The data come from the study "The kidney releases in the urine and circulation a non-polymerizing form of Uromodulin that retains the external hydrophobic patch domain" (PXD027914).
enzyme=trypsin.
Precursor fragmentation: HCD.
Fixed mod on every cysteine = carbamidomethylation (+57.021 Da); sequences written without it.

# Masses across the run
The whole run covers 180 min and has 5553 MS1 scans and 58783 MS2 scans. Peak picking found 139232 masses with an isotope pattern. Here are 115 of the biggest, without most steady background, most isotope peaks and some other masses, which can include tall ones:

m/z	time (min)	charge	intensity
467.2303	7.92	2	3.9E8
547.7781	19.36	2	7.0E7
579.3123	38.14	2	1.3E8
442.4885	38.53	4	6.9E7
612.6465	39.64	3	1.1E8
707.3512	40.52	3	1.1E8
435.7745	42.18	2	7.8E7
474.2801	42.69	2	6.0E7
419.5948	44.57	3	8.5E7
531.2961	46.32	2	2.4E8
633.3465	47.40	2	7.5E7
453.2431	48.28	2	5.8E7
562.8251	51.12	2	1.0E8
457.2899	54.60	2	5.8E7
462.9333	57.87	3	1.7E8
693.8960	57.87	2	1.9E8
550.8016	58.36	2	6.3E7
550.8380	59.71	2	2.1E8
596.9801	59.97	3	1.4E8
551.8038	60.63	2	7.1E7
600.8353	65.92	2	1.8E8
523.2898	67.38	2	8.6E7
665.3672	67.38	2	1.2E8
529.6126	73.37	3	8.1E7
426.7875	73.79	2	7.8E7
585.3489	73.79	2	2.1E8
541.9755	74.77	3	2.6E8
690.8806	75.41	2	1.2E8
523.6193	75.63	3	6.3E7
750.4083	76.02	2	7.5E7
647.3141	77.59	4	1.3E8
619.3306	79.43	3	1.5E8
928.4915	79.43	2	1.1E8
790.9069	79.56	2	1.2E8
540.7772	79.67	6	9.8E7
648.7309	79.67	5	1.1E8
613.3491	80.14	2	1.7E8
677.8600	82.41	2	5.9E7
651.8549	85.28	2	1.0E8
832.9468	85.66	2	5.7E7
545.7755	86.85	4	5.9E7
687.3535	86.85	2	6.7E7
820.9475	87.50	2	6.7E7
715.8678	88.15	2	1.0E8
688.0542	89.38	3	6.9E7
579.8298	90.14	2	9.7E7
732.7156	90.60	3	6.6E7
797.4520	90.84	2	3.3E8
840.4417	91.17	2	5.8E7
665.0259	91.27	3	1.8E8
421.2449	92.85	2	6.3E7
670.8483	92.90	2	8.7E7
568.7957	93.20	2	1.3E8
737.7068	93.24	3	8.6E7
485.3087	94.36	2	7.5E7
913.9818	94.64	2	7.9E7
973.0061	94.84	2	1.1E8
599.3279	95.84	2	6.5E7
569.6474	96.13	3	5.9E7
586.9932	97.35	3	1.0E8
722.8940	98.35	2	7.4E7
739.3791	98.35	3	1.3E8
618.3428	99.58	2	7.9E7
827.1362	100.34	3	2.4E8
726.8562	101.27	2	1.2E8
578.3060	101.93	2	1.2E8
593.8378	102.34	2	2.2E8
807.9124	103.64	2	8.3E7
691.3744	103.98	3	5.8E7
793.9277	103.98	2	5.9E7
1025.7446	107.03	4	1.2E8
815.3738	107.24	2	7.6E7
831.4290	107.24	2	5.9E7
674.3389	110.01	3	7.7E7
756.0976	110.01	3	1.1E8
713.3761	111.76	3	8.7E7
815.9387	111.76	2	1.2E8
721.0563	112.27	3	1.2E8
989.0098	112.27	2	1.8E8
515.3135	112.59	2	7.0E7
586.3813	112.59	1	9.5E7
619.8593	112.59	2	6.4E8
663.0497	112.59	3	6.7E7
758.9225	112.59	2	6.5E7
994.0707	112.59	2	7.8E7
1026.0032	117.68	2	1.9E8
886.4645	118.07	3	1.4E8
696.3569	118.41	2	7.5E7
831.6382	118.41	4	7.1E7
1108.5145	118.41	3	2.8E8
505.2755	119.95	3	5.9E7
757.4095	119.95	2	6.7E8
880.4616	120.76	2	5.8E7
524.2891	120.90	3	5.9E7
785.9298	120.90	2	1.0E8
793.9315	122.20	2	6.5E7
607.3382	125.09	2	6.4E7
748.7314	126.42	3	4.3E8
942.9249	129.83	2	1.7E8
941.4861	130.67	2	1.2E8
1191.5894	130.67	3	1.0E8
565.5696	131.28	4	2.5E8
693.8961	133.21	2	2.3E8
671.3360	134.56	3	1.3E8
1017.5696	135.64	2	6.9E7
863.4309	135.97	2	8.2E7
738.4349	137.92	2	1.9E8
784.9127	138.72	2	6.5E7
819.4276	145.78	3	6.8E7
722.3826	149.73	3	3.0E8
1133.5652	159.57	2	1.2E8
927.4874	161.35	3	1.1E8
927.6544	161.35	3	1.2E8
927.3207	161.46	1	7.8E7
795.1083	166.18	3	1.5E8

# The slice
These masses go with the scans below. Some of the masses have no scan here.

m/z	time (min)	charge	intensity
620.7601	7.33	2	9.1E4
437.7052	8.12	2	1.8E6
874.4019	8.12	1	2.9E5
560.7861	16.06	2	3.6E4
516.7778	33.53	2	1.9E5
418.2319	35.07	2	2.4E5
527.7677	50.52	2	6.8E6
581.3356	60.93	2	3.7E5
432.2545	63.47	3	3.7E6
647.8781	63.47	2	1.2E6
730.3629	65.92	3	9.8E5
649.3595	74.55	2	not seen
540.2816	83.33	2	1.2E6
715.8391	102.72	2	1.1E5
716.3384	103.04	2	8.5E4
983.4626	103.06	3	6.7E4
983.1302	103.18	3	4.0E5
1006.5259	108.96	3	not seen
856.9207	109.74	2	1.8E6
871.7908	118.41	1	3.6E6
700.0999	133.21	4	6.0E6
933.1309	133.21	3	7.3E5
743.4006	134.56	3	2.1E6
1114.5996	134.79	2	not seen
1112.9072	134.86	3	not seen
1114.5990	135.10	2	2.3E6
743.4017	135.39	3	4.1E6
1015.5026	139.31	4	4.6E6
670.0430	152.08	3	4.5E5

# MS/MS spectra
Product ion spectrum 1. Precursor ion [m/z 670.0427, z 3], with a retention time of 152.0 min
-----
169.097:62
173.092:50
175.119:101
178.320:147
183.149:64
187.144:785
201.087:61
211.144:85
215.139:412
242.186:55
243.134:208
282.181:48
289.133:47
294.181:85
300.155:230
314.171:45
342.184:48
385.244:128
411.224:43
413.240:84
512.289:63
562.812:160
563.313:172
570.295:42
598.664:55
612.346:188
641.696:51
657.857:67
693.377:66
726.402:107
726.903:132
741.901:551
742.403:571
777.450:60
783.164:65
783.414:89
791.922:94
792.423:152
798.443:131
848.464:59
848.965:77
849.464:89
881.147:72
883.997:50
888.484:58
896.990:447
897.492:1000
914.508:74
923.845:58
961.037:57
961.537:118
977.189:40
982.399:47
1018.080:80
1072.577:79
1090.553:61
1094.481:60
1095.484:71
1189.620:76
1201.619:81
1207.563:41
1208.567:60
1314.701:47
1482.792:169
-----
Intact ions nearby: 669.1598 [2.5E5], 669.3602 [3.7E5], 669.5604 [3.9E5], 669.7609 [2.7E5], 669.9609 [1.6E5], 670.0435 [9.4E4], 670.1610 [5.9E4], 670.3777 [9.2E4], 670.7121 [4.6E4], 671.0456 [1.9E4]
Assignment: LEGIIPALESAHALAEVFK
Estimated probability: 0.99
Also possible: none in contention
Peaks accounted for:
  215.139 a2
  243.134 b2
  282.181 internal IPA
  294.181 y2
  300.155 b3
  314.171 internal ALE
  385.244 a4
  411.224 internal PALE
  413.240 b4
  657.857 y12(2+)
  693.377 y13(2+)
  741.901 y14(2+)
  742.403 y14(2+) 13C
  777.450 y7
  798.443 y15(2+)
  848.965 b17-H2O(2+)
  849.464 b17-H2O(2+) 13C
  914.508 y8
  1072.577 y10
  1201.619 y11
  1314.701 y12
  1482.792 y14

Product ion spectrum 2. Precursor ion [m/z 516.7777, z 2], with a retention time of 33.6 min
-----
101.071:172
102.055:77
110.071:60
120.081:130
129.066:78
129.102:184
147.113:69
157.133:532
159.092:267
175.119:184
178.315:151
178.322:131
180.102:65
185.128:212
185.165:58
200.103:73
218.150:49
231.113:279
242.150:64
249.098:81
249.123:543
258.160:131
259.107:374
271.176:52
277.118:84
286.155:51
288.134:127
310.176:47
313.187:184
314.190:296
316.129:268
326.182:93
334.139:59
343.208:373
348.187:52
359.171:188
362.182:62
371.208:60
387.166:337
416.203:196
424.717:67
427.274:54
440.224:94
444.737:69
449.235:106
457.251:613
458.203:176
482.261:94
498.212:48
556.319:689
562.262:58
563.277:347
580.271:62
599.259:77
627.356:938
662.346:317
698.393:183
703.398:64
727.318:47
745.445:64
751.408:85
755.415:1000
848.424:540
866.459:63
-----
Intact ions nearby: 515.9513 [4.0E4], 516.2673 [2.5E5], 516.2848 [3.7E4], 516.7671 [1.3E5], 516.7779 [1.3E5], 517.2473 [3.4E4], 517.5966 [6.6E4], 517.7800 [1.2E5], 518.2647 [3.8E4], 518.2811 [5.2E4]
Assignment: AIWVNTSGGK
Estimated probability: 0.99
Also possible: none in contention
Peaks accounted for:
  129.102 y1-H2O
  147.113 y1
  157.133 a2
  159.092 W immonium
  185.128 b2
  343.208 a3
  348.187 y4
  371.208 b3
  416.203 y8-NH3(2+)
  424.717 y8(2+)
  449.235 y5
  563.277 y6
  662.346 y7
  848.424 y8
Another precursor seems to contribute: EFGAAVNPAR, 2+, precursor 516.27. Ions: y1 175.119, b2 277.118, b3 334.139, y4 457.251, y5 556.319, y6 627.356, y7 698.393, y8 755.415

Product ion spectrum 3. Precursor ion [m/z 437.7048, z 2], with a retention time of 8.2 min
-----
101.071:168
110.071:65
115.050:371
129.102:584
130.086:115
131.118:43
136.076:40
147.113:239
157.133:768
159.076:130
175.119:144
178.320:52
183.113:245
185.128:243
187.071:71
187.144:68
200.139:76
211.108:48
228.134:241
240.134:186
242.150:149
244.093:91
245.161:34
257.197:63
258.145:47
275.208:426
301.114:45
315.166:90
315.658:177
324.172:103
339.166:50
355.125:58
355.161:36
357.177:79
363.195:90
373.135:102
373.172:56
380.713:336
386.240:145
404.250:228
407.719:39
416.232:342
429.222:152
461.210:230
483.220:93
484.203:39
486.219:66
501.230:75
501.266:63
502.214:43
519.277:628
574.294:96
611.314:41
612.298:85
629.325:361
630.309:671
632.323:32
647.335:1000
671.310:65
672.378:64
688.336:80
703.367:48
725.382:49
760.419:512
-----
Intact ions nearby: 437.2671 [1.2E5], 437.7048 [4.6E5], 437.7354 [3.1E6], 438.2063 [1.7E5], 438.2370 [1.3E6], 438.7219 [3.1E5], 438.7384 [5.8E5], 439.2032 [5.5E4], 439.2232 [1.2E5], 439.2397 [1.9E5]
Assignment: DANLGNDR
Estimated probability: 0.90
Also possible: none in contention
Peaks accounted for:
  159.076 a2
  175.119 y1
  187.071 b2
  301.114 b3
  461.210 y4
  574.294 y5
  671.310 y6-NH3
  688.336 y6

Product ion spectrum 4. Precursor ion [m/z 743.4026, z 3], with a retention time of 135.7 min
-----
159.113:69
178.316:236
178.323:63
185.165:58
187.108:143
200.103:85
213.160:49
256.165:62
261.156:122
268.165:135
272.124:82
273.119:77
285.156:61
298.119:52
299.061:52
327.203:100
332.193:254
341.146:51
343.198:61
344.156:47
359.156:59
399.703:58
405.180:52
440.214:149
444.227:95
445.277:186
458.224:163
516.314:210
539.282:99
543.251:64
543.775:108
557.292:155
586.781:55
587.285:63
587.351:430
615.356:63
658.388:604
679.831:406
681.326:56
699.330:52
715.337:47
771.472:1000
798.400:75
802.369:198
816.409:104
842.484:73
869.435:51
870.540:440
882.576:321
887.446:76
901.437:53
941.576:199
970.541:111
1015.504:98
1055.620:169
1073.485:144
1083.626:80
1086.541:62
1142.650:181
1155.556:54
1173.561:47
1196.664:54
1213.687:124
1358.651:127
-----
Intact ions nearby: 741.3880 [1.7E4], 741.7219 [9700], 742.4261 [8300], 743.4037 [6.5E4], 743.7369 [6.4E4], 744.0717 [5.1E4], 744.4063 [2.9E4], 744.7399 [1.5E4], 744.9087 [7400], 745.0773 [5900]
Assignment: VSVGDVSTAAQASNAVLAAAIANK
Estimated probability: 0.99
Also possible: none in contention
Peaks accounted for:
  159.113 a2
  185.165 internal VL-CO
  187.108 b2
  200.103 internal AQ
  213.160 internal VL
  256.165 internal LAA
  261.156 y2
  268.165 b3-H2O
  272.124 internal VGD
  273.119 internal ASN
  285.156 internal NAV
  327.203 internal LAAA
  332.193 y3
  343.198 b4
  344.156 internal ASNA
  359.156 internal SVGD
  440.214 b5-H2O
  445.277 y4
  458.224 b5
  516.314 y5
  539.282 b6-H2O
  557.292 b6
  587.351 y6
  658.388 y7
  771.472 y8
  798.400 b9-H2O
  816.409 b9
  869.435 b10-H2O
  870.540 y9
  887.446 b10
  941.576 y10
  1015.504 b11
  1055.620 y11
  1086.541 b12
  1142.650 y12
  1155.556 b13-H2O
  1196.664 y13-NH3
  1213.687 y13
  1358.651 b15

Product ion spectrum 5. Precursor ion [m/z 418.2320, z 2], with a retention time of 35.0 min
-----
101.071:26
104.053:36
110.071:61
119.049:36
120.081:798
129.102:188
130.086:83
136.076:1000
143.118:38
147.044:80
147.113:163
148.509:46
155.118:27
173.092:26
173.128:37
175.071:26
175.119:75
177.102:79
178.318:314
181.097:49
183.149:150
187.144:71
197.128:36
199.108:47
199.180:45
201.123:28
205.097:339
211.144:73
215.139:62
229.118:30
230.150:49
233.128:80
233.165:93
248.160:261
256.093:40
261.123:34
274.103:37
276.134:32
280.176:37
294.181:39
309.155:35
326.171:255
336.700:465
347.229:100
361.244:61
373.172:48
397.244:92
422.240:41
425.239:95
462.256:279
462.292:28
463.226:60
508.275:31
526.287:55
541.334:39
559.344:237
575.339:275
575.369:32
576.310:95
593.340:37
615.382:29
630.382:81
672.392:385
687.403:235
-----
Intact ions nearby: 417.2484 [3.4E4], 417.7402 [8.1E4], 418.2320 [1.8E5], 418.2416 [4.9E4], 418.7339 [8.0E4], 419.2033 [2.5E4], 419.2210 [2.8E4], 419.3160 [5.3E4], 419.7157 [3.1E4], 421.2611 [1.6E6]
Assignment: LDVPTYK
Estimated probability: 0.55
Also possible: none in contention
Peaks accounted for:
  129.102 y1-H2O
  130.086 y1-NH3
  136.076 Y immonium
  147.113 y1
  201.123 a2
  229.118 b2
  397.244 a4
  425.239 b4
  508.275 y4
  526.287 b5

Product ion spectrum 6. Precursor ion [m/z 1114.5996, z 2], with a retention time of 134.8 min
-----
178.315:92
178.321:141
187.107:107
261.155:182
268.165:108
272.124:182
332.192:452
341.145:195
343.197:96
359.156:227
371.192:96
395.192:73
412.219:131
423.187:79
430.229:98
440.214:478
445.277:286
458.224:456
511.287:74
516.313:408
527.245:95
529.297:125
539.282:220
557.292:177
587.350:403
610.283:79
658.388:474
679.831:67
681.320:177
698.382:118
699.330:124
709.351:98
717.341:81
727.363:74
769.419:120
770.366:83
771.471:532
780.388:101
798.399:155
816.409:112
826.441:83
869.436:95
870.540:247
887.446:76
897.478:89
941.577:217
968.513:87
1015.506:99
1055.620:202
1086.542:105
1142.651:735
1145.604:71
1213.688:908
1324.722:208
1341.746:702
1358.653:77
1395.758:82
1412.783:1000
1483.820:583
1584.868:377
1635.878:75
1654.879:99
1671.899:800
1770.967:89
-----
Same neutral mass as scan 4, at another charge. The peaks in common include that scan's y6, y7, y8, y9, y10, y11, y12 and y13.
Assignment: VSVGDVSTAAQASNAVLAAAIANK
Estimated probability: 0.99
Also possible: none in contention
Peaks accounted for:
  187.107 b2
  261.155 y2
  268.165 b3-H2O
  272.124 internal VGD
  332.192 y3
  343.197 b4
  359.156 internal SVGD
  371.192 internal VGDV
  430.229 a5
  440.214 b5-H2O
  445.277 y4
  458.224 b5
  516.313 y5
  529.297 a6
  539.282 b6-H2O
  557.292 b6
  587.350 y6
  658.388 y7
  698.382 y15-NH3(2+)
  727.363 b8-H2O
  771.471 y8
  798.399 b9-H2O
  816.409 b9
  869.436 b10-H2O
  870.540 y9
  887.446 b10
  941.577 y10
  1015.506 b11
  1055.620 y11
  1086.542 b12
  1142.651 y12
  1213.688 y13
  1324.722 y14-NH3
  1341.746 y14
  1358.653 b15
  1395.758 y15-NH3
  1412.783 y15
  1483.820 y16
  1584.868 y17
  1654.879 y18-NH3
  1671.899 y18
  1770.967 y19

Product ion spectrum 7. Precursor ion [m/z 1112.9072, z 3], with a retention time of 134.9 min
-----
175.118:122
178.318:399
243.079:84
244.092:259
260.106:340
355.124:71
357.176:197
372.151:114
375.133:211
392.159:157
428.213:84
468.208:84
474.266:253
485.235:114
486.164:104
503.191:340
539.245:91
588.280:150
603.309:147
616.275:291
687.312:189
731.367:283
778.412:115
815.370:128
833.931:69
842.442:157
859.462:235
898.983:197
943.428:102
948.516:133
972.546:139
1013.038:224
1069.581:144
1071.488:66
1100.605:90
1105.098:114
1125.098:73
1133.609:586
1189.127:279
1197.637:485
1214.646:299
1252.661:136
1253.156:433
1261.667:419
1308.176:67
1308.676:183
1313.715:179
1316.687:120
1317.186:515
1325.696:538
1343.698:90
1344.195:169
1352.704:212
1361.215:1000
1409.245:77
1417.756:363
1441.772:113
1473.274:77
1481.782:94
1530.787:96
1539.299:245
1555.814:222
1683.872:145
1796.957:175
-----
Assignment: MQDQLAQQQGAIEVLQNQVNQLKQEGLER
Estimated probability: 0.50
Also possible: MQDQIAQQQGAIEVLQNQVNQLKQEGLER, probability 0.50
Fragments explained for the leading candidate:
  175.118 y1
  243.079 b2-NH3
  244.092 internal QD
  260.106 b2
  357.176 internal DQL
  372.151 internal QDQ
  375.133 b3
  428.213 internal DQLA
  474.266 y4
  485.235 internal QDQL
  486.164 b4-NH3
  503.191 b4
  588.280 a5
  603.309 y5
  616.275 b5
  687.312 b6
  731.367 y6
  778.412 y13(2+)
  815.370 b7
  833.931 y14-NH3(2+)
  842.442 y14(2+)
  859.462 y7
  898.983 y15(2+)
  943.428 b8
  948.516 y16(2+)
  972.546 y8
  1013.038 y17(2+)
  1069.581 y18(2+)
  1071.488 b9
  1100.605 y9
  1105.098 y19(2+)
  1125.098 y20-NH3(2+)
  1133.609 y20(2+)
  1189.127 y21-NH3(2+)
  1197.637 y21(2+)
  1214.646 y10
  1252.661 y22-H2O(2+)
  1253.156 y22-NH3(2+)
  1261.667 y22(2+)
  1313.715 y11
  1316.687 y23-H2O(2+)
  1317.186 y23-NH3(2+)
  1325.696 y23(2+)
  1352.704 y24-NH3(2+)
  1361.215 y24(2+)
  1409.245 y25-NH3(2+)
  1417.756 y25(2+)
  1441.772 y12
  1473.274 y26-NH3(2+)
  1481.782 y26(2+)
  1530.787 y27-NH3(2+)
  1539.299 y27(2+)
  1555.814 y13
  1683.872 y14
  1796.957 y15

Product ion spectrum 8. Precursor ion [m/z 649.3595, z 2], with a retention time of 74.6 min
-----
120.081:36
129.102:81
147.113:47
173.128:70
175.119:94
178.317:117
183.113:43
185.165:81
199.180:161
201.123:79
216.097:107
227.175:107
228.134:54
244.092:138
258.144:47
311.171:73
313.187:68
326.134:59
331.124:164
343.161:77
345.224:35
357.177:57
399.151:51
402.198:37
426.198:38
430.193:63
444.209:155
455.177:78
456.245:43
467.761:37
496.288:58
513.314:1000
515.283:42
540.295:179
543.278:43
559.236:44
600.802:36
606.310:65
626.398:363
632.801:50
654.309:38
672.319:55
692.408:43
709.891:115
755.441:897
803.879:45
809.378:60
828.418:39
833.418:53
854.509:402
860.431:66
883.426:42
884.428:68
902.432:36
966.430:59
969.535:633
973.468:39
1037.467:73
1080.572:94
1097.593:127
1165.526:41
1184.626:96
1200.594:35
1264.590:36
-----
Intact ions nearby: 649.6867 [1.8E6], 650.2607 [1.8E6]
Assignment: LSQDVEIPAGLR
Estimated probability: 0.99
Also possible: none in contention
Peaks accounted for:
  173.128 a2
  175.119 y1
  183.113 b2-H2O
  201.123 b2
  216.097 internal SQ
  244.092 internal QD
  311.171 b3-H2O
  331.124 internal SQD
  343.161 internal QDV
  345.224 y3
  426.198 b4-H2O
  430.193 internal SQDV
  444.209 b4
  496.288 y5-NH3
  513.314 y5
  515.283 a5
  540.295 y10-H2O(2+)
  543.278 b5
  626.398 y6
  654.309 b6-H2O
  672.319 b6
  755.441 y7
  854.509 y8
  969.535 y9
  1080.572 y10-NH3
  1097.593 y10
  1184.626 y11

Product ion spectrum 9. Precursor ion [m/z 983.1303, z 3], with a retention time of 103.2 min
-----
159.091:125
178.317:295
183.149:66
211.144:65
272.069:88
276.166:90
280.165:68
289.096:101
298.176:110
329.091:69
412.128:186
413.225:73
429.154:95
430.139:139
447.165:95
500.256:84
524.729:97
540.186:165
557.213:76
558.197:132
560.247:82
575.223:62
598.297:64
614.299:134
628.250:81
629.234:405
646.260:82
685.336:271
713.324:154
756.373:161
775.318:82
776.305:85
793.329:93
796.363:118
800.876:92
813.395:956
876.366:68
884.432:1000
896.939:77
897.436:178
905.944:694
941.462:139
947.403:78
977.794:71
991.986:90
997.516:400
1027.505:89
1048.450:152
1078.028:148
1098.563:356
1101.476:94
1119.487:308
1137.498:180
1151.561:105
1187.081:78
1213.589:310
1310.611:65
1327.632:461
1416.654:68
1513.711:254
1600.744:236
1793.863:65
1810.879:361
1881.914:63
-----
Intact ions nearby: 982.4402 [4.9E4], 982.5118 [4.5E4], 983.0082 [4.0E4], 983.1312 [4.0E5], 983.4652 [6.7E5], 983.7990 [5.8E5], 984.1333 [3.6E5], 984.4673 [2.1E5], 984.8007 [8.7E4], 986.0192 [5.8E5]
Assignment: QCGTQAFTATAPLSWNDTLAGAANSHTR
Estimated probability: 0.99
Also possible: none in contention
Peaks accounted for:
  159.091 W immonium
  183.149 internal PL-CO
  211.144 internal PL
  272.069 b2-NH3
  276.166 y2
  280.165 internal PLS-H2O
  289.096 b2
  298.176 internal PLS
  329.091 b3-NH3
  413.225 y3
  429.154 b4-H2O
  430.139 b4-NH3
  447.165 b4
  500.256 y4
  557.213 b5-H2O
  558.197 b5-NH3
  575.223 b5
  598.297 y12-H2O(2+)
  614.299 y5
  628.250 b6-H2O
  629.234 b6-NH3
  646.260 b6
  685.336 y6
  713.324 internal PLSWND
  756.373 y7
  775.318 b7-H2O
  776.305 b7-NH3
  793.329 b7
  796.363 y8-NH3
  800.876 y15(2+)
  813.395 y8
  876.366 b8-H2O
  884.432 y9
  896.939 y17-H2O(2+)
  897.436 y17-NH3(2+)
  905.944 y17(2+)
  941.462 y18(2+)
  947.403 b9-H2O
  991.986 y19(2+)
  997.516 y10
  1027.505 y20(2+)
  1048.450 b10-H2O
  1078.028 y21(2+)
  1098.563 y11
  1119.487 b11-H2O
  1137.498 b11
  1151.561 y22(2+)
  1187.081 y23(2+)
  1213.589 y12
  1310.611 y13-NH3
  1327.632 y13
  1416.654 b14-H2O
  1513.711 y14
  1600.744 y15
  1793.863 y17-NH3
  1810.879 y17
  1881.914 y18

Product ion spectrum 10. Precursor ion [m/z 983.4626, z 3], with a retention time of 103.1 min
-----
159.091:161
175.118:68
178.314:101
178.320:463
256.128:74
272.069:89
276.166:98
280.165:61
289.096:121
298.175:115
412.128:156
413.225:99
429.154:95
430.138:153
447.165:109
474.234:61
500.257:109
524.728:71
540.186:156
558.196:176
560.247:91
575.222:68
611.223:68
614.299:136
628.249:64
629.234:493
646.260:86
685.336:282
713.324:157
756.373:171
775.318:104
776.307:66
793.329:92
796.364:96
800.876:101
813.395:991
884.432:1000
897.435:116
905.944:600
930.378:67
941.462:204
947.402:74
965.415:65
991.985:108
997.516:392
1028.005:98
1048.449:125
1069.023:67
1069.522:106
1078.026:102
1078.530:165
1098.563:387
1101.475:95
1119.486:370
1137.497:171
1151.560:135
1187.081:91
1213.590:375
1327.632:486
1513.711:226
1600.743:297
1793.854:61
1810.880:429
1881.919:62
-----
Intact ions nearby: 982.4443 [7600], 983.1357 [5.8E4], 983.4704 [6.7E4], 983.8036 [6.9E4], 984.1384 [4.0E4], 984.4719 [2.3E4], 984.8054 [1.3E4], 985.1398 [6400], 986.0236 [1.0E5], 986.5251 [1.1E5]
Assignment: QCGTQAFTATAPLSWNDTLAGAANSHTR selected as M+1
Estimated probability: 0.99
Also possible: none in contention
Peaks accounted for:
  159.091 W immonium
  175.118 y1
  272.069 b2-NH3
  276.166 y2
  280.165 internal PLS-H2O
  289.096 b2
  298.175 internal PLS
  413.225 y3
  429.154 b4-H2O
  430.138 b4-NH3
  447.165 b4
  500.257 y4
  558.196 b5-NH3
  575.222 b5
  614.299 y5
  628.249 b6-H2O
  629.234 b6-NH3
  646.260 b6
  685.336 y6
  713.324 internal PLSWND
  756.373 y7
  775.318 b7-H2O
  776.307 b7-NH3
  793.329 b7
  796.364 y8-NH3
  800.876 y15(2+)
  813.395 y8
  884.432 y9
  897.435 y17-NH3(2+)
  905.944 y17(2+)
  941.462 y18(2+)
  947.402 b9-H2O
  965.415 b9
  991.985 y19(2+)
  997.516 y10
  1048.449 b10-H2O
  1069.023 y21-H2O(2+)
  1069.522 y21-NH3(2+)
  1078.026 y21(2+)
  1078.530 y21(2+) 13C
  1098.563 y11
  1119.486 b11-H2O
  1137.497 b11
  1151.560 y22(2+)
  1187.081 y23(2+)
  1213.590 y12
  1327.632 y13
  1513.711 y14
  1600.743 y15
  1793.854 y17-NH3
  1810.880 y17
  1881.919 y18

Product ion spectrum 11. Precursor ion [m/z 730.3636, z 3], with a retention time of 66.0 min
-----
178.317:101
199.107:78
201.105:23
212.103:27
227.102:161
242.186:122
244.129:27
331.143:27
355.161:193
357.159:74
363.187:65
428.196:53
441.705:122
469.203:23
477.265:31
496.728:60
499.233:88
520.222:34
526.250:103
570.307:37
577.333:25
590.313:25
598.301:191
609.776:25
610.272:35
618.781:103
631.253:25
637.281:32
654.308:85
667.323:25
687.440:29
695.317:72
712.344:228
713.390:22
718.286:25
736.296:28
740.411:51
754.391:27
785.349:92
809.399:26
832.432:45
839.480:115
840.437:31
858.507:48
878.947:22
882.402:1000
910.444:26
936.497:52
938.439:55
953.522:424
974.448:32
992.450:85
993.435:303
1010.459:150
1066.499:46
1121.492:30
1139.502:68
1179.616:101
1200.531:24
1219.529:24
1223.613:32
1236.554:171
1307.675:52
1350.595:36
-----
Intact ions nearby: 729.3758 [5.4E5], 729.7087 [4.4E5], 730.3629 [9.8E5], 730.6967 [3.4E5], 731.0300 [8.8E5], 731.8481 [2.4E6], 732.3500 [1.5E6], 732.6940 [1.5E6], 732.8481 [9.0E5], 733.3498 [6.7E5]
Assignment: LKPGLCAVNPEQPMQYSEK
Estimated probability: 0.99
Also possible: none in contention
Peaks accounted for:
  199.107 internal PE-CO
  212.103 internal NP
  227.102 internal PE
  242.186 b2
  331.143 internal GLC
  355.161 internal PEQ
  357.159 internal QPM
  363.187 y3
  428.196 internal PGLC
  441.705 y7(2+)
  469.203 internal NPEQ
  477.265 b9(2+)
  496.728 y8-H2O(2+)
  499.233 internal PGLCA
  520.222 internal PMQY
  526.250 y4
  590.313 b11(2+)
  598.301 internal PGLCAV
  609.776 y10-H2O(2+)
  610.272 y10-NH3(2+)
  618.781 y10(2+)
  637.281 y5-NH3
  654.308 y5
  736.296 internal PMQYSE
  740.411 b7
  785.349 y6
  839.480 b8
  882.402 y7
  936.497 b9-NH3
  953.522 b9
  974.448 y17(2+)
  992.450 y8-H2O
  993.435 y8-NH3
  1010.459 y8
  1121.492 y9-H2O
  1139.502 y9
  1179.616 b11
  1219.529 y10-NH3
  1236.554 y10
  1307.675 b12
  1350.595 y11

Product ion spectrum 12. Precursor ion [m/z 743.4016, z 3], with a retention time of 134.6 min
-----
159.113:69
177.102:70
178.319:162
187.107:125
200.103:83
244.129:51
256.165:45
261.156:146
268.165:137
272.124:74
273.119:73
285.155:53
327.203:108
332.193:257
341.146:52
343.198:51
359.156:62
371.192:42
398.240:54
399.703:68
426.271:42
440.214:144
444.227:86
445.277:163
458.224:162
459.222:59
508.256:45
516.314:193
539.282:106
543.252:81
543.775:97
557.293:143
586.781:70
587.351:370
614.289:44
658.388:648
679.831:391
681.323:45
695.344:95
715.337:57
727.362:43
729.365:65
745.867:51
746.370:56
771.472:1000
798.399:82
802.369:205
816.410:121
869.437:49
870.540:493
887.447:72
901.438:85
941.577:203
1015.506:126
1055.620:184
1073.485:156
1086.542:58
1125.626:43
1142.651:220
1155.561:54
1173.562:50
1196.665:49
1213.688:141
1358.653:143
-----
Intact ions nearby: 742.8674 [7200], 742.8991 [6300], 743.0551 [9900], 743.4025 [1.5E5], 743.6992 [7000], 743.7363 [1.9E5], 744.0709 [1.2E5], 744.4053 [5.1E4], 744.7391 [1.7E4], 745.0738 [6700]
The same neutral mass as scan 6, at another charge and at about the same time. Shared peaks include scan 6's y6, y7, y8, y9, y10, y11, y12 and y13.
Assignment: VSVGDVSTAAQASNAVLAAAIANK
Estimated probability: 0.99
Also possible: none in contention
Peaks accounted for:
  159.113 a2
  187.107 b2
  200.103 internal AQ
  244.129 y2-NH3
  256.165 internal LAA
  261.156 y2
  268.165 b3-H2O
  272.124 internal VGD
  273.119 internal ASN
  285.155 internal NAV
  327.203 internal LAAA
  332.193 y3
  343.198 b4
  359.156 internal SVGD
  371.192 internal VGDV
  398.240 internal NAVL
  440.214 b5-H2O
  445.277 y4
  458.224 b5
  516.314 y5
  539.282 b6-H2O
  557.293 b6
  587.351 y6
  658.388 y7
  727.362 b8-H2O
  771.472 y8
  798.399 b9-H2O
  816.410 b9
  869.437 b10-H2O
  870.540 y9
  887.447 b10
  941.577 y10
  1015.506 b11
  1055.620 y11
  1086.542 b12
  1125.626 y12-NH3
  1142.651 y12
  1155.561 b13-H2O
  1196.665 y13-NH3
  1213.688 y13
  1358.653 b15

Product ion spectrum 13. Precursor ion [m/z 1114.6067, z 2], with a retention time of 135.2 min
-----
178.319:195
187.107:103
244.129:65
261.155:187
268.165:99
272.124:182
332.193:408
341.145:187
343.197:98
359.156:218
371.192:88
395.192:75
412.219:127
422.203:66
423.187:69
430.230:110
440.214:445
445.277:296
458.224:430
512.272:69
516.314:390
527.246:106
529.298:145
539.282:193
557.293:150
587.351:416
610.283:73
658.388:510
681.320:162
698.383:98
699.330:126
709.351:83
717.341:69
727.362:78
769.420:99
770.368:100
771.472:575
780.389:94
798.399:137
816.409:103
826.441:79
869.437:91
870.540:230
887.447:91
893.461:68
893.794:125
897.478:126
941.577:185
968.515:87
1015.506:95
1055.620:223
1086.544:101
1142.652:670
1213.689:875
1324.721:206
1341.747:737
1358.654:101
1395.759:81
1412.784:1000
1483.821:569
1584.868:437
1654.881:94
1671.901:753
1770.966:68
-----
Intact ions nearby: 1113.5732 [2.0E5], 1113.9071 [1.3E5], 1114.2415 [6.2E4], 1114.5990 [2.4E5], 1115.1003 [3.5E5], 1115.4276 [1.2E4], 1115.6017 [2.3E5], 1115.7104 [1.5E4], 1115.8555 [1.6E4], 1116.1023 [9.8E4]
Same neutral mass as scan 4, at another charge and at about the same time. Shared peaks include that scan's y6, y7, y8, y9, y10, y11, y12 and y13.
Assignment: VSVGDVSTAAQASNAVLAAAIANK
Estimated probability: 0.90
Also possible: none in contention
Peaks accounted for:
  187.107 b2
  244.129 y2-NH3
  261.155 y2
  268.165 b3-H2O
  272.124 internal VGD
  332.193 y3
  343.197 b4
  359.156 internal SVGD
  371.192 internal VGDV
  430.230 a5
  440.214 b5-H2O
  445.277 y4
  458.224 b5
  516.314 y5
  529.298 a6
  539.282 b6-H2O
  557.293 b6
  587.351 y6
  658.388 y7
  698.383 y15-NH3(2+)
  727.362 b8-H2O
  771.472 y8
  798.399 b9-H2O
  816.409 b9
  869.437 b10-H2O
  870.540 y9
  887.447 b10
  941.577 y10
  1015.506 b11
  1055.620 y11
  1086.544 b12
  1142.652 y12
  1213.689 y13
  1324.721 y14-NH3
  1341.747 y14
  1358.654 b15
  1395.759 y15-NH3
  1412.784 y15
  1483.821 y16
  1584.868 y17
  1654.881 y18-NH3
  1671.901 y18
  1770.966 y19

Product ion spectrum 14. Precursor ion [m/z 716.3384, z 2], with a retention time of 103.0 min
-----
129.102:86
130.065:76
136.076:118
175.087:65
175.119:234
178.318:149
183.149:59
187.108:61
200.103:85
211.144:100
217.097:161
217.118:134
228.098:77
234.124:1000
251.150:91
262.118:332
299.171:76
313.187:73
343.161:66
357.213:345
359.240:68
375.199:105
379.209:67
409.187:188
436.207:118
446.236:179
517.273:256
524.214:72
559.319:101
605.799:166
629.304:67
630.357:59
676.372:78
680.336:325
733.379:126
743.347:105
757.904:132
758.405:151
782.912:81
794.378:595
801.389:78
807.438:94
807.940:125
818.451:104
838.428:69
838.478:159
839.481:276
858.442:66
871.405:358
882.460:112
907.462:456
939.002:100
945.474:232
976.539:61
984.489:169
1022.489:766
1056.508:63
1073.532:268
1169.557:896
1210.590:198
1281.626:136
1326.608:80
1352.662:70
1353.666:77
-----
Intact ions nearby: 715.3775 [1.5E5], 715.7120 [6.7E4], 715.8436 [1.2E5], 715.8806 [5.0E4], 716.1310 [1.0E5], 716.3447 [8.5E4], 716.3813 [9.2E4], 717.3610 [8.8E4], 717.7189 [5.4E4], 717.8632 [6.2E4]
Assignment: NFFDLNYAAAER selected as M+1
Estimated probability: 0.99
Also possible: none in contention
Peaks accounted for:
  136.076 Y immonium
  175.119 y1
  234.124 a2
  262.118 b2
  343.161 internal DLN
  375.199 y3
  409.187 b3
  446.236 y4
  517.273 y5
  524.214 b4
  680.336 y6
  794.378 y7
  907.462 y8
  1022.489 y9
  1169.557 y10

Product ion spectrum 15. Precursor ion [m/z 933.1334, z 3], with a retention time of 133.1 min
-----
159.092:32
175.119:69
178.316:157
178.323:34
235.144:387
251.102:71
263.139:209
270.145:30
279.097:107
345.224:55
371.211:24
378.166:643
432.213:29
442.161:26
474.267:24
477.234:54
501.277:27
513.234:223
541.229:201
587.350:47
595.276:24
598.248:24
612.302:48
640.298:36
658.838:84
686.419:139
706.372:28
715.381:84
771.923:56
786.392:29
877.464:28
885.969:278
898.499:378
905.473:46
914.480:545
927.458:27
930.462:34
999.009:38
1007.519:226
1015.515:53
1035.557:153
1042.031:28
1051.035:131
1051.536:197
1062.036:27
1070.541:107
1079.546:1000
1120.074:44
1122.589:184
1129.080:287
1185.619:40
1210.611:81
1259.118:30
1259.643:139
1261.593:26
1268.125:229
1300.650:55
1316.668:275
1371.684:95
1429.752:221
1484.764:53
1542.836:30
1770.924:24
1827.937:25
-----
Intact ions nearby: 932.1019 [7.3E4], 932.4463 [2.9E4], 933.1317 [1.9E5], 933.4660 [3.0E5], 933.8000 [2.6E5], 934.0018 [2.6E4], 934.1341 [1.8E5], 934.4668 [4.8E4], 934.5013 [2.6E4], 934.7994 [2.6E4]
Assignment: YVDYVGSWGPMILGHSHPDVLEAVR
Estimated probability: 0.99
Also possible: none in contention
Peaks accounted for:
  159.092 W immonium
  175.119 y1
  235.144 a2
  251.102 internal DY-CO
  263.139 b2
  279.097 internal DY
  345.224 y3
  378.166 b3
  474.267 y4
  477.234 internal VDYV
  513.234 a4
  541.229 b4
  587.350 y5
  612.302 a5
  640.298 b5
  658.838 y12(2+)
  686.419 y6
  706.372 y13-H2O(2+)
  715.381 y13(2+)
  771.923 y14(2+)
  877.464 y16-NH3(2+)
  885.969 y16(2+)
  898.499 y8
  905.473 y17-H2O(2+)
  914.480 y17(2+)
  927.458 p-NH3(3+)
  999.009 y18-NH3(2+)
  1007.519 y18(2+)
  1035.557 y9
  1042.031 y19-H2O(2+)
  1051.035 y19(2+)
  1051.536 y19(2+) 13C
  1070.541 y20-H2O(2+)
  1079.546 y20(2+)
  1120.074 y21-H2O(2+)
  1122.589 y10
  1129.080 y21(2+)
  1210.611 y22(2+)
  1259.118 y23-H2O(2+)
  1259.643 y11
  1268.125 y23(2+)
  1316.668 y12
  1429.752 y13
  1542.836 y14
  1770.924 y16
  1827.937 y17
Another precursor seems to contribute: TPALLADGLANDVAEQLR, 2+, precursor 934.00. Ions: b3 270.145, y9 1015.515, y11 1185.619, y12 1300.650, y13 1371.684, y14 1484.764

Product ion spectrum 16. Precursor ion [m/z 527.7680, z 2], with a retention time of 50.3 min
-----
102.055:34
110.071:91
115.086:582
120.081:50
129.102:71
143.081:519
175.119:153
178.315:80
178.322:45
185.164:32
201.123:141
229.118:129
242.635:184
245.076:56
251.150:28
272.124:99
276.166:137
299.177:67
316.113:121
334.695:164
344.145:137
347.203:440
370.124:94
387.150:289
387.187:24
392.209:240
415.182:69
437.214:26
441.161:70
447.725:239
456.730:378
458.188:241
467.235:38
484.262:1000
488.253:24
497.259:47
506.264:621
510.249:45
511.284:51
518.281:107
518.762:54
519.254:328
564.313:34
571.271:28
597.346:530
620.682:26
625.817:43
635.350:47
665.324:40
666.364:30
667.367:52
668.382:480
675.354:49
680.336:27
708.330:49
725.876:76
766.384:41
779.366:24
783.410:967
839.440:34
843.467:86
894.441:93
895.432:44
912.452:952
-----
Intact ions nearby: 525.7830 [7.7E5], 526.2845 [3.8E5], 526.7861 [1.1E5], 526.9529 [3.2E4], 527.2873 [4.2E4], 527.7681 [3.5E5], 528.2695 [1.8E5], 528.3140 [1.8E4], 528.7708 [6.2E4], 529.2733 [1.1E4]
Assignment: VEDNIHATR
Estimated probability: 0.65
Also possible: VEDINHATR, probability 0.10
Fragments explained for the leading candidate:
  102.055 E immonium
  110.071 H immonium
  175.119 y1
  201.123 a2
  229.118 b2
  242.635 y4(2+)
  276.166 y2
  299.177 y5(2+)
  344.145 b3
  347.203 y3
  441.161 b4-NH3
  458.188 b4
  467.235 y4-NH3
  484.262 y4
  518.762 p-H2O(2+)
  519.254 p-NH3(2+)
  571.271 b5
  597.346 y5
  680.336 a6
  708.330 b6
  779.366 b7

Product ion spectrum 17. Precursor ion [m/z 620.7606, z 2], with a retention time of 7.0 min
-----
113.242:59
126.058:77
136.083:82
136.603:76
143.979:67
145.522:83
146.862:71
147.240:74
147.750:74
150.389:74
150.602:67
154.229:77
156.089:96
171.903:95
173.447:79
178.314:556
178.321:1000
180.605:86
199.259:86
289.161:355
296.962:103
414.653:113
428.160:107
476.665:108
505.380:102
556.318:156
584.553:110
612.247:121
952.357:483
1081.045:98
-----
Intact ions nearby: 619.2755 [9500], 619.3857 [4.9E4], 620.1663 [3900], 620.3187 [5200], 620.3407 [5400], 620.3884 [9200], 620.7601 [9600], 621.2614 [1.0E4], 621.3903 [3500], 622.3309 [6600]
Assignment: no reliable match

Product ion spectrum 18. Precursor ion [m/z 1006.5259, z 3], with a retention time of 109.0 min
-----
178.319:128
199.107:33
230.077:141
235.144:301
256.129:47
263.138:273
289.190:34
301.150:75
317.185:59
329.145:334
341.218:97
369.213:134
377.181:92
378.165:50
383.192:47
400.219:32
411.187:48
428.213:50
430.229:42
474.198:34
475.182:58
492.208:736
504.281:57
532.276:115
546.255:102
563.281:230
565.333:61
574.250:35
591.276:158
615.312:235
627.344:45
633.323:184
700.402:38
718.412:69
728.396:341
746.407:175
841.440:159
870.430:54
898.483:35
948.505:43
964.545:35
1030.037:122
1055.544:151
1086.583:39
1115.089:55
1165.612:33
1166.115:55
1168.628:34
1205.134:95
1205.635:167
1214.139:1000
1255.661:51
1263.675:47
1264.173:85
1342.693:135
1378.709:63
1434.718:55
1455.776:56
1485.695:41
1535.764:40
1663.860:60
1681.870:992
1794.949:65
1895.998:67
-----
Assignment: YVNDVPTGIYTIPEISSIGKNEHELTK
Estimated probability: 0.99
Also possible: none in contention
Peaks accounted for:
  199.107 internal PT
  230.077 internal ND
  235.144 a2
  256.129 internal PTG
  263.138 b2
  329.145 internal VND
  369.213 internal PTGI
  377.181 b3
  428.213 internal VNDV
  474.198 b4-H2O
  475.182 b4-NH3
  492.208 b4
  532.276 internal PTGIY
  563.281 a5
  574.250 b5-NH3
  591.276 b5
  627.344 y5
  633.323 internal PTGIYT
  728.396 y13(2+)
  841.440 y15(2+)
  870.430 y7
  948.505 y17(2+)
  1030.037 y18(2+)
  1055.544 y9
  1086.583 y19(2+)
  1115.089 y20(2+)
  1165.612 y21(2+)
  1166.115 y21(2+) 13C
  1168.628 y10
  1205.134 y22-H2O(2+)
  1205.635 y22-NH3(2+)
  1214.139 y22(2+)
  1255.661 y11
  1263.675 y23(2+)
  1264.173 y23(2+) 13C
  1342.693 y12
  1455.776 y13
  1663.860 y15-H2O
  1681.870 y15
  1794.949 y16
  1895.998 y17

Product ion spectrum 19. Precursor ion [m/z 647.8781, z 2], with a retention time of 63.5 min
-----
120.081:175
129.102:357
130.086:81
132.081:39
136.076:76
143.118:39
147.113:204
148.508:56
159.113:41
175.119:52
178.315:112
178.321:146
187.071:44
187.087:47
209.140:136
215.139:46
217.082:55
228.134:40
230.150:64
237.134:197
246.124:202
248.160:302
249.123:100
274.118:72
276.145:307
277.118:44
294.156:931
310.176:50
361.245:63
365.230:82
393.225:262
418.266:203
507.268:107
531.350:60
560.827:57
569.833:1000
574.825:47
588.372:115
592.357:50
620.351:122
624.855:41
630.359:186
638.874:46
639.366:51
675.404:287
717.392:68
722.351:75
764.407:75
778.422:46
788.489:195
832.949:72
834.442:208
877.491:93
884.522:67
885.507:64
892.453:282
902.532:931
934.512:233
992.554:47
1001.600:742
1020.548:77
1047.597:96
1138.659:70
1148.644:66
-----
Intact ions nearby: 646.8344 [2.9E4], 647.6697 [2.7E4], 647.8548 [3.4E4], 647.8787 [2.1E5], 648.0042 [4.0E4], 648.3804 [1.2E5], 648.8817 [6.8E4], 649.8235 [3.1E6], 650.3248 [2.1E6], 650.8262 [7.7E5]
Assignment: GVHVNLSGIGLTK
Estimated probability: 0.99
Also possible: none in contention
Peaks accounted for:
  129.102 a2
  130.086 y1-NH3
  147.113 y1
  209.140 internal VH-CO
  215.139 internal LT
  228.134 internal NL
  230.150 y2-H2O
  237.134 internal VH
  248.160 y2
  276.145 b3-H2O
  294.156 b3
  361.245 y3
  365.230 a4
  393.225 b4
  418.266 y4
  507.268 b5
  531.350 y5
  560.827 y11-H2O(2+)
  569.833 y11(2+)
  574.825 b12(2+)
  588.372 y6
  592.357 a6
  620.351 b6
  638.874 p-H2O(2+)
  639.366 p-NH3(2+)
  675.404 y7
  764.407 b8
  788.489 y8
  877.491 b9
  884.522 y9-H2O
  885.507 y9-NH3
  902.532 y9
  934.512 b10
  1001.600 y10
  1047.597 b11
  1138.659 y11
  1148.644 b12

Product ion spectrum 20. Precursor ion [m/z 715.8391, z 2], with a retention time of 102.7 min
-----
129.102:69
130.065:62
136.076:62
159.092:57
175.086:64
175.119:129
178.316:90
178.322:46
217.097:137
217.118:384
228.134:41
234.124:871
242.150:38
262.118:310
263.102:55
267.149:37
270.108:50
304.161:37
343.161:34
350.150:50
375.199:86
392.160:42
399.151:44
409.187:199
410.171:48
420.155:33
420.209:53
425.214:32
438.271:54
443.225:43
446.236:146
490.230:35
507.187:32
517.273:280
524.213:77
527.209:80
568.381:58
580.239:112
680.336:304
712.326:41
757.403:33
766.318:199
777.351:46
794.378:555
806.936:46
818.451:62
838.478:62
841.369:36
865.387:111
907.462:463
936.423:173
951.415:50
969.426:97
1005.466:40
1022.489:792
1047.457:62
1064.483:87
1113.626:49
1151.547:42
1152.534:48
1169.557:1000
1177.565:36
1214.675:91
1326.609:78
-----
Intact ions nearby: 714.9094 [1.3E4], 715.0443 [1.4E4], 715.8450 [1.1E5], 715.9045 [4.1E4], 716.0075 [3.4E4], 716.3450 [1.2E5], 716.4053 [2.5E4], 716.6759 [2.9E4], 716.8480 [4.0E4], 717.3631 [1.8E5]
Assignment: NFFDLNYAAAER
Estimated probability: 0.99
Also possible: none in contention
Peaks accounted for:
  136.076 Y immonium
  175.119 y1
  228.134 internal LN
  234.124 a2
  262.118 b2
  263.102 internal FD
  304.161 y2
  343.161 internal DLN
  375.199 y3
  392.160 b3-NH3
  409.187 b3
  410.171 internal FFD
  446.236 y4
  490.230 internal FDLN
  507.187 b4-NH3
  517.273 y5
  524.213 b4
  680.336 y6
  777.351 y7-NH3
  794.378 y7
  907.462 y8
  1005.466 y9-NH3
  1022.489 y9
  1151.547 y10-H2O
  1152.534 y10-NH3
  1169.557 y10
Another precursor seems to contribute: QGLGSPGDEQLQAVWCSADK, 3+, precursor 716.00. Ions: y4 420.209, b5 443.225, y5 580.239, b8 712.326, y6 766.318, b9 841.369, y7 865.387, y8 936.423, b10 969.426, y9 1064.483, y10 1177.565

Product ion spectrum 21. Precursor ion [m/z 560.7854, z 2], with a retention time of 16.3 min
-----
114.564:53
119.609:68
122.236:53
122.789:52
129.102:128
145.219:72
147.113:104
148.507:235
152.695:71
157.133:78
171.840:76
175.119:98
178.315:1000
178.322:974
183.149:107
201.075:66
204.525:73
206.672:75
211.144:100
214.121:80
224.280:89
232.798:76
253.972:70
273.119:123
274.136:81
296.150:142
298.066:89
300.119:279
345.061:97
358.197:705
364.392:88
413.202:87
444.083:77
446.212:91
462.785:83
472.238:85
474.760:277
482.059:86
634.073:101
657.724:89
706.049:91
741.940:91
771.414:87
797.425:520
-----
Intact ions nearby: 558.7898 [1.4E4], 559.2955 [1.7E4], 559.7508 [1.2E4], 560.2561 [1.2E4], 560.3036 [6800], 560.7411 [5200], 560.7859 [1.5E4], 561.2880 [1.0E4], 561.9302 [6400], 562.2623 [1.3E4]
Assignment: not identified

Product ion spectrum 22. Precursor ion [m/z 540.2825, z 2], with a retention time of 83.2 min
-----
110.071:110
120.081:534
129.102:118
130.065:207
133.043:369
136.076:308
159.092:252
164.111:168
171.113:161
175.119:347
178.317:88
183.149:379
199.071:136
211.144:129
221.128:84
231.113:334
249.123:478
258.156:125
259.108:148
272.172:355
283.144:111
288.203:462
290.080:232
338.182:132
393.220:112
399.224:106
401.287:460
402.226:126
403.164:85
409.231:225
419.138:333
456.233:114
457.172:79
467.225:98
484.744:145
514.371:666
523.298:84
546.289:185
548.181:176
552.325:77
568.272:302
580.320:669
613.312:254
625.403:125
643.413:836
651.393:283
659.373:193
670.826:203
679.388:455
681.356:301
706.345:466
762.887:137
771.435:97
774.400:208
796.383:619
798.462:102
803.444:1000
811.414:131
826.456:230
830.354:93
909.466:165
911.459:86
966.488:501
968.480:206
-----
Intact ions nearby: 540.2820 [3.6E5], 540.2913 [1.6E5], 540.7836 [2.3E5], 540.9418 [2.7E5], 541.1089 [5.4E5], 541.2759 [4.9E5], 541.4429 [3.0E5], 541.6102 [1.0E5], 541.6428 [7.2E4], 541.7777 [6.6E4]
Assignment: EFCELILR
Estimated probability: 0.99
Also possible: none in contention
Peaks accounted for:
  120.081 F immonium
  133.043 C(cam) immonium
  175.119 y1
  249.123 a2
  259.108 b2-H2O
  288.203 y2
  393.220 y6-H2O(2+)
  401.287 y3
  402.226 y6(2+)
  403.164 internal CEL
  419.138 b3-H2O
  514.371 y4
  548.181 b4-H2O
  625.403 y5-H2O
  643.413 y5
  803.444 y6

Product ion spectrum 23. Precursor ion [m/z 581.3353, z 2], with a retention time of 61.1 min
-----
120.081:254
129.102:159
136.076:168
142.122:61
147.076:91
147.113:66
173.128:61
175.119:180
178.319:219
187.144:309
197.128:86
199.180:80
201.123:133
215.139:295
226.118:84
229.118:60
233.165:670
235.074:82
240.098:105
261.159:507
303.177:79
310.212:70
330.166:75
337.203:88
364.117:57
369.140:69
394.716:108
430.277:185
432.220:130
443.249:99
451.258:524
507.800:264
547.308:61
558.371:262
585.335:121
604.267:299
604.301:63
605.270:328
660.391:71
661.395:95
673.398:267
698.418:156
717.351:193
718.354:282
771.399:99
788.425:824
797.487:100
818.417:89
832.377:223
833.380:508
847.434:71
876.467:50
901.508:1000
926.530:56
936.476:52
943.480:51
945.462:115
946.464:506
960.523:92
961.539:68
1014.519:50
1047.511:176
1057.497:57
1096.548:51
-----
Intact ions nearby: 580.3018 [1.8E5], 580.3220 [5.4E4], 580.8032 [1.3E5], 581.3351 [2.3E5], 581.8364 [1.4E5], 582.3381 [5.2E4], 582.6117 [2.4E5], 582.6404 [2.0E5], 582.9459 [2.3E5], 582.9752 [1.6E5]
Assignment: FLIDDKGVVR
Estimated probability: 0.99
Also possible: none in contention
Peaks accounted for:
  120.081 F immonium
  175.119 y1
  201.123 internal ID-CO
  229.118 internal ID
  233.165 a2
  261.159 b2
  337.203 y6(2+)
  394.716 y7(2+)
  430.277 y4
  451.258 y8(2+)
  507.800 y9(2+)
  558.371 y5
  604.301 b5
  673.398 y6
  771.399 b7-H2O
  788.425 y7
  901.508 y8

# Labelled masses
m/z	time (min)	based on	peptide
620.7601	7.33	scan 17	not assigned
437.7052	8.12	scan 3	DANLGNDR
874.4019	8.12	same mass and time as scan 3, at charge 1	DANLGNDR
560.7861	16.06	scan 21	not assigned
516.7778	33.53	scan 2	AIWVNTSGGK
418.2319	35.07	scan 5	LDVPTYK (uncertain)
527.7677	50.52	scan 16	VEDNIHATR (uncertain)
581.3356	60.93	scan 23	FLIDDKGVVR
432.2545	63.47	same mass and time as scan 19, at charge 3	GVHVNLSGIGLTK
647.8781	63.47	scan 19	GVHVNLSGIGLTK
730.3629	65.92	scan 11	LKPGLCAVNPEQPMQYSEK
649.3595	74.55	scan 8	LSQDVEIPAGLR
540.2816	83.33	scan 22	EFCELILR
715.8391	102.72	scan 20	NFFDLNYAAAER
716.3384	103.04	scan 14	NFFDLNYAAAER selected as M+1
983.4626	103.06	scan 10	QCGTQAFTATAPLSWNDTLAGAANSHTR selected as M+1
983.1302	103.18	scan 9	QCGTQAFTATAPLSWNDTLAGAANSHTR
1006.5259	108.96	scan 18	YVNDVPTGIYTIPEISSIGKNEHELTK
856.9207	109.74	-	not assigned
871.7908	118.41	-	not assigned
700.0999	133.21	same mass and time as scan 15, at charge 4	YVDYVGSWGPMILGHSHPDVLEAVR
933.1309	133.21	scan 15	YVDYVGSWGPMILGHSHPDVLEAVR
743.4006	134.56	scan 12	VSVGDVSTAAQASNAVLAAAIANK
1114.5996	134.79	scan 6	VSVGDVSTAAQASNAVLAAAIANK
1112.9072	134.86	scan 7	MQDQLAQQQGAIEVLQNQVNQLKQEGLER (I or L uncertain)
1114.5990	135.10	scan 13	VSVGDVSTAAQASNAVLAAAIANK
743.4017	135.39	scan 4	VSVGDVSTAAQASNAVLAAAIANK
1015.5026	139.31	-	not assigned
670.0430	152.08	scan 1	LEGIIPALESAHALAEVFK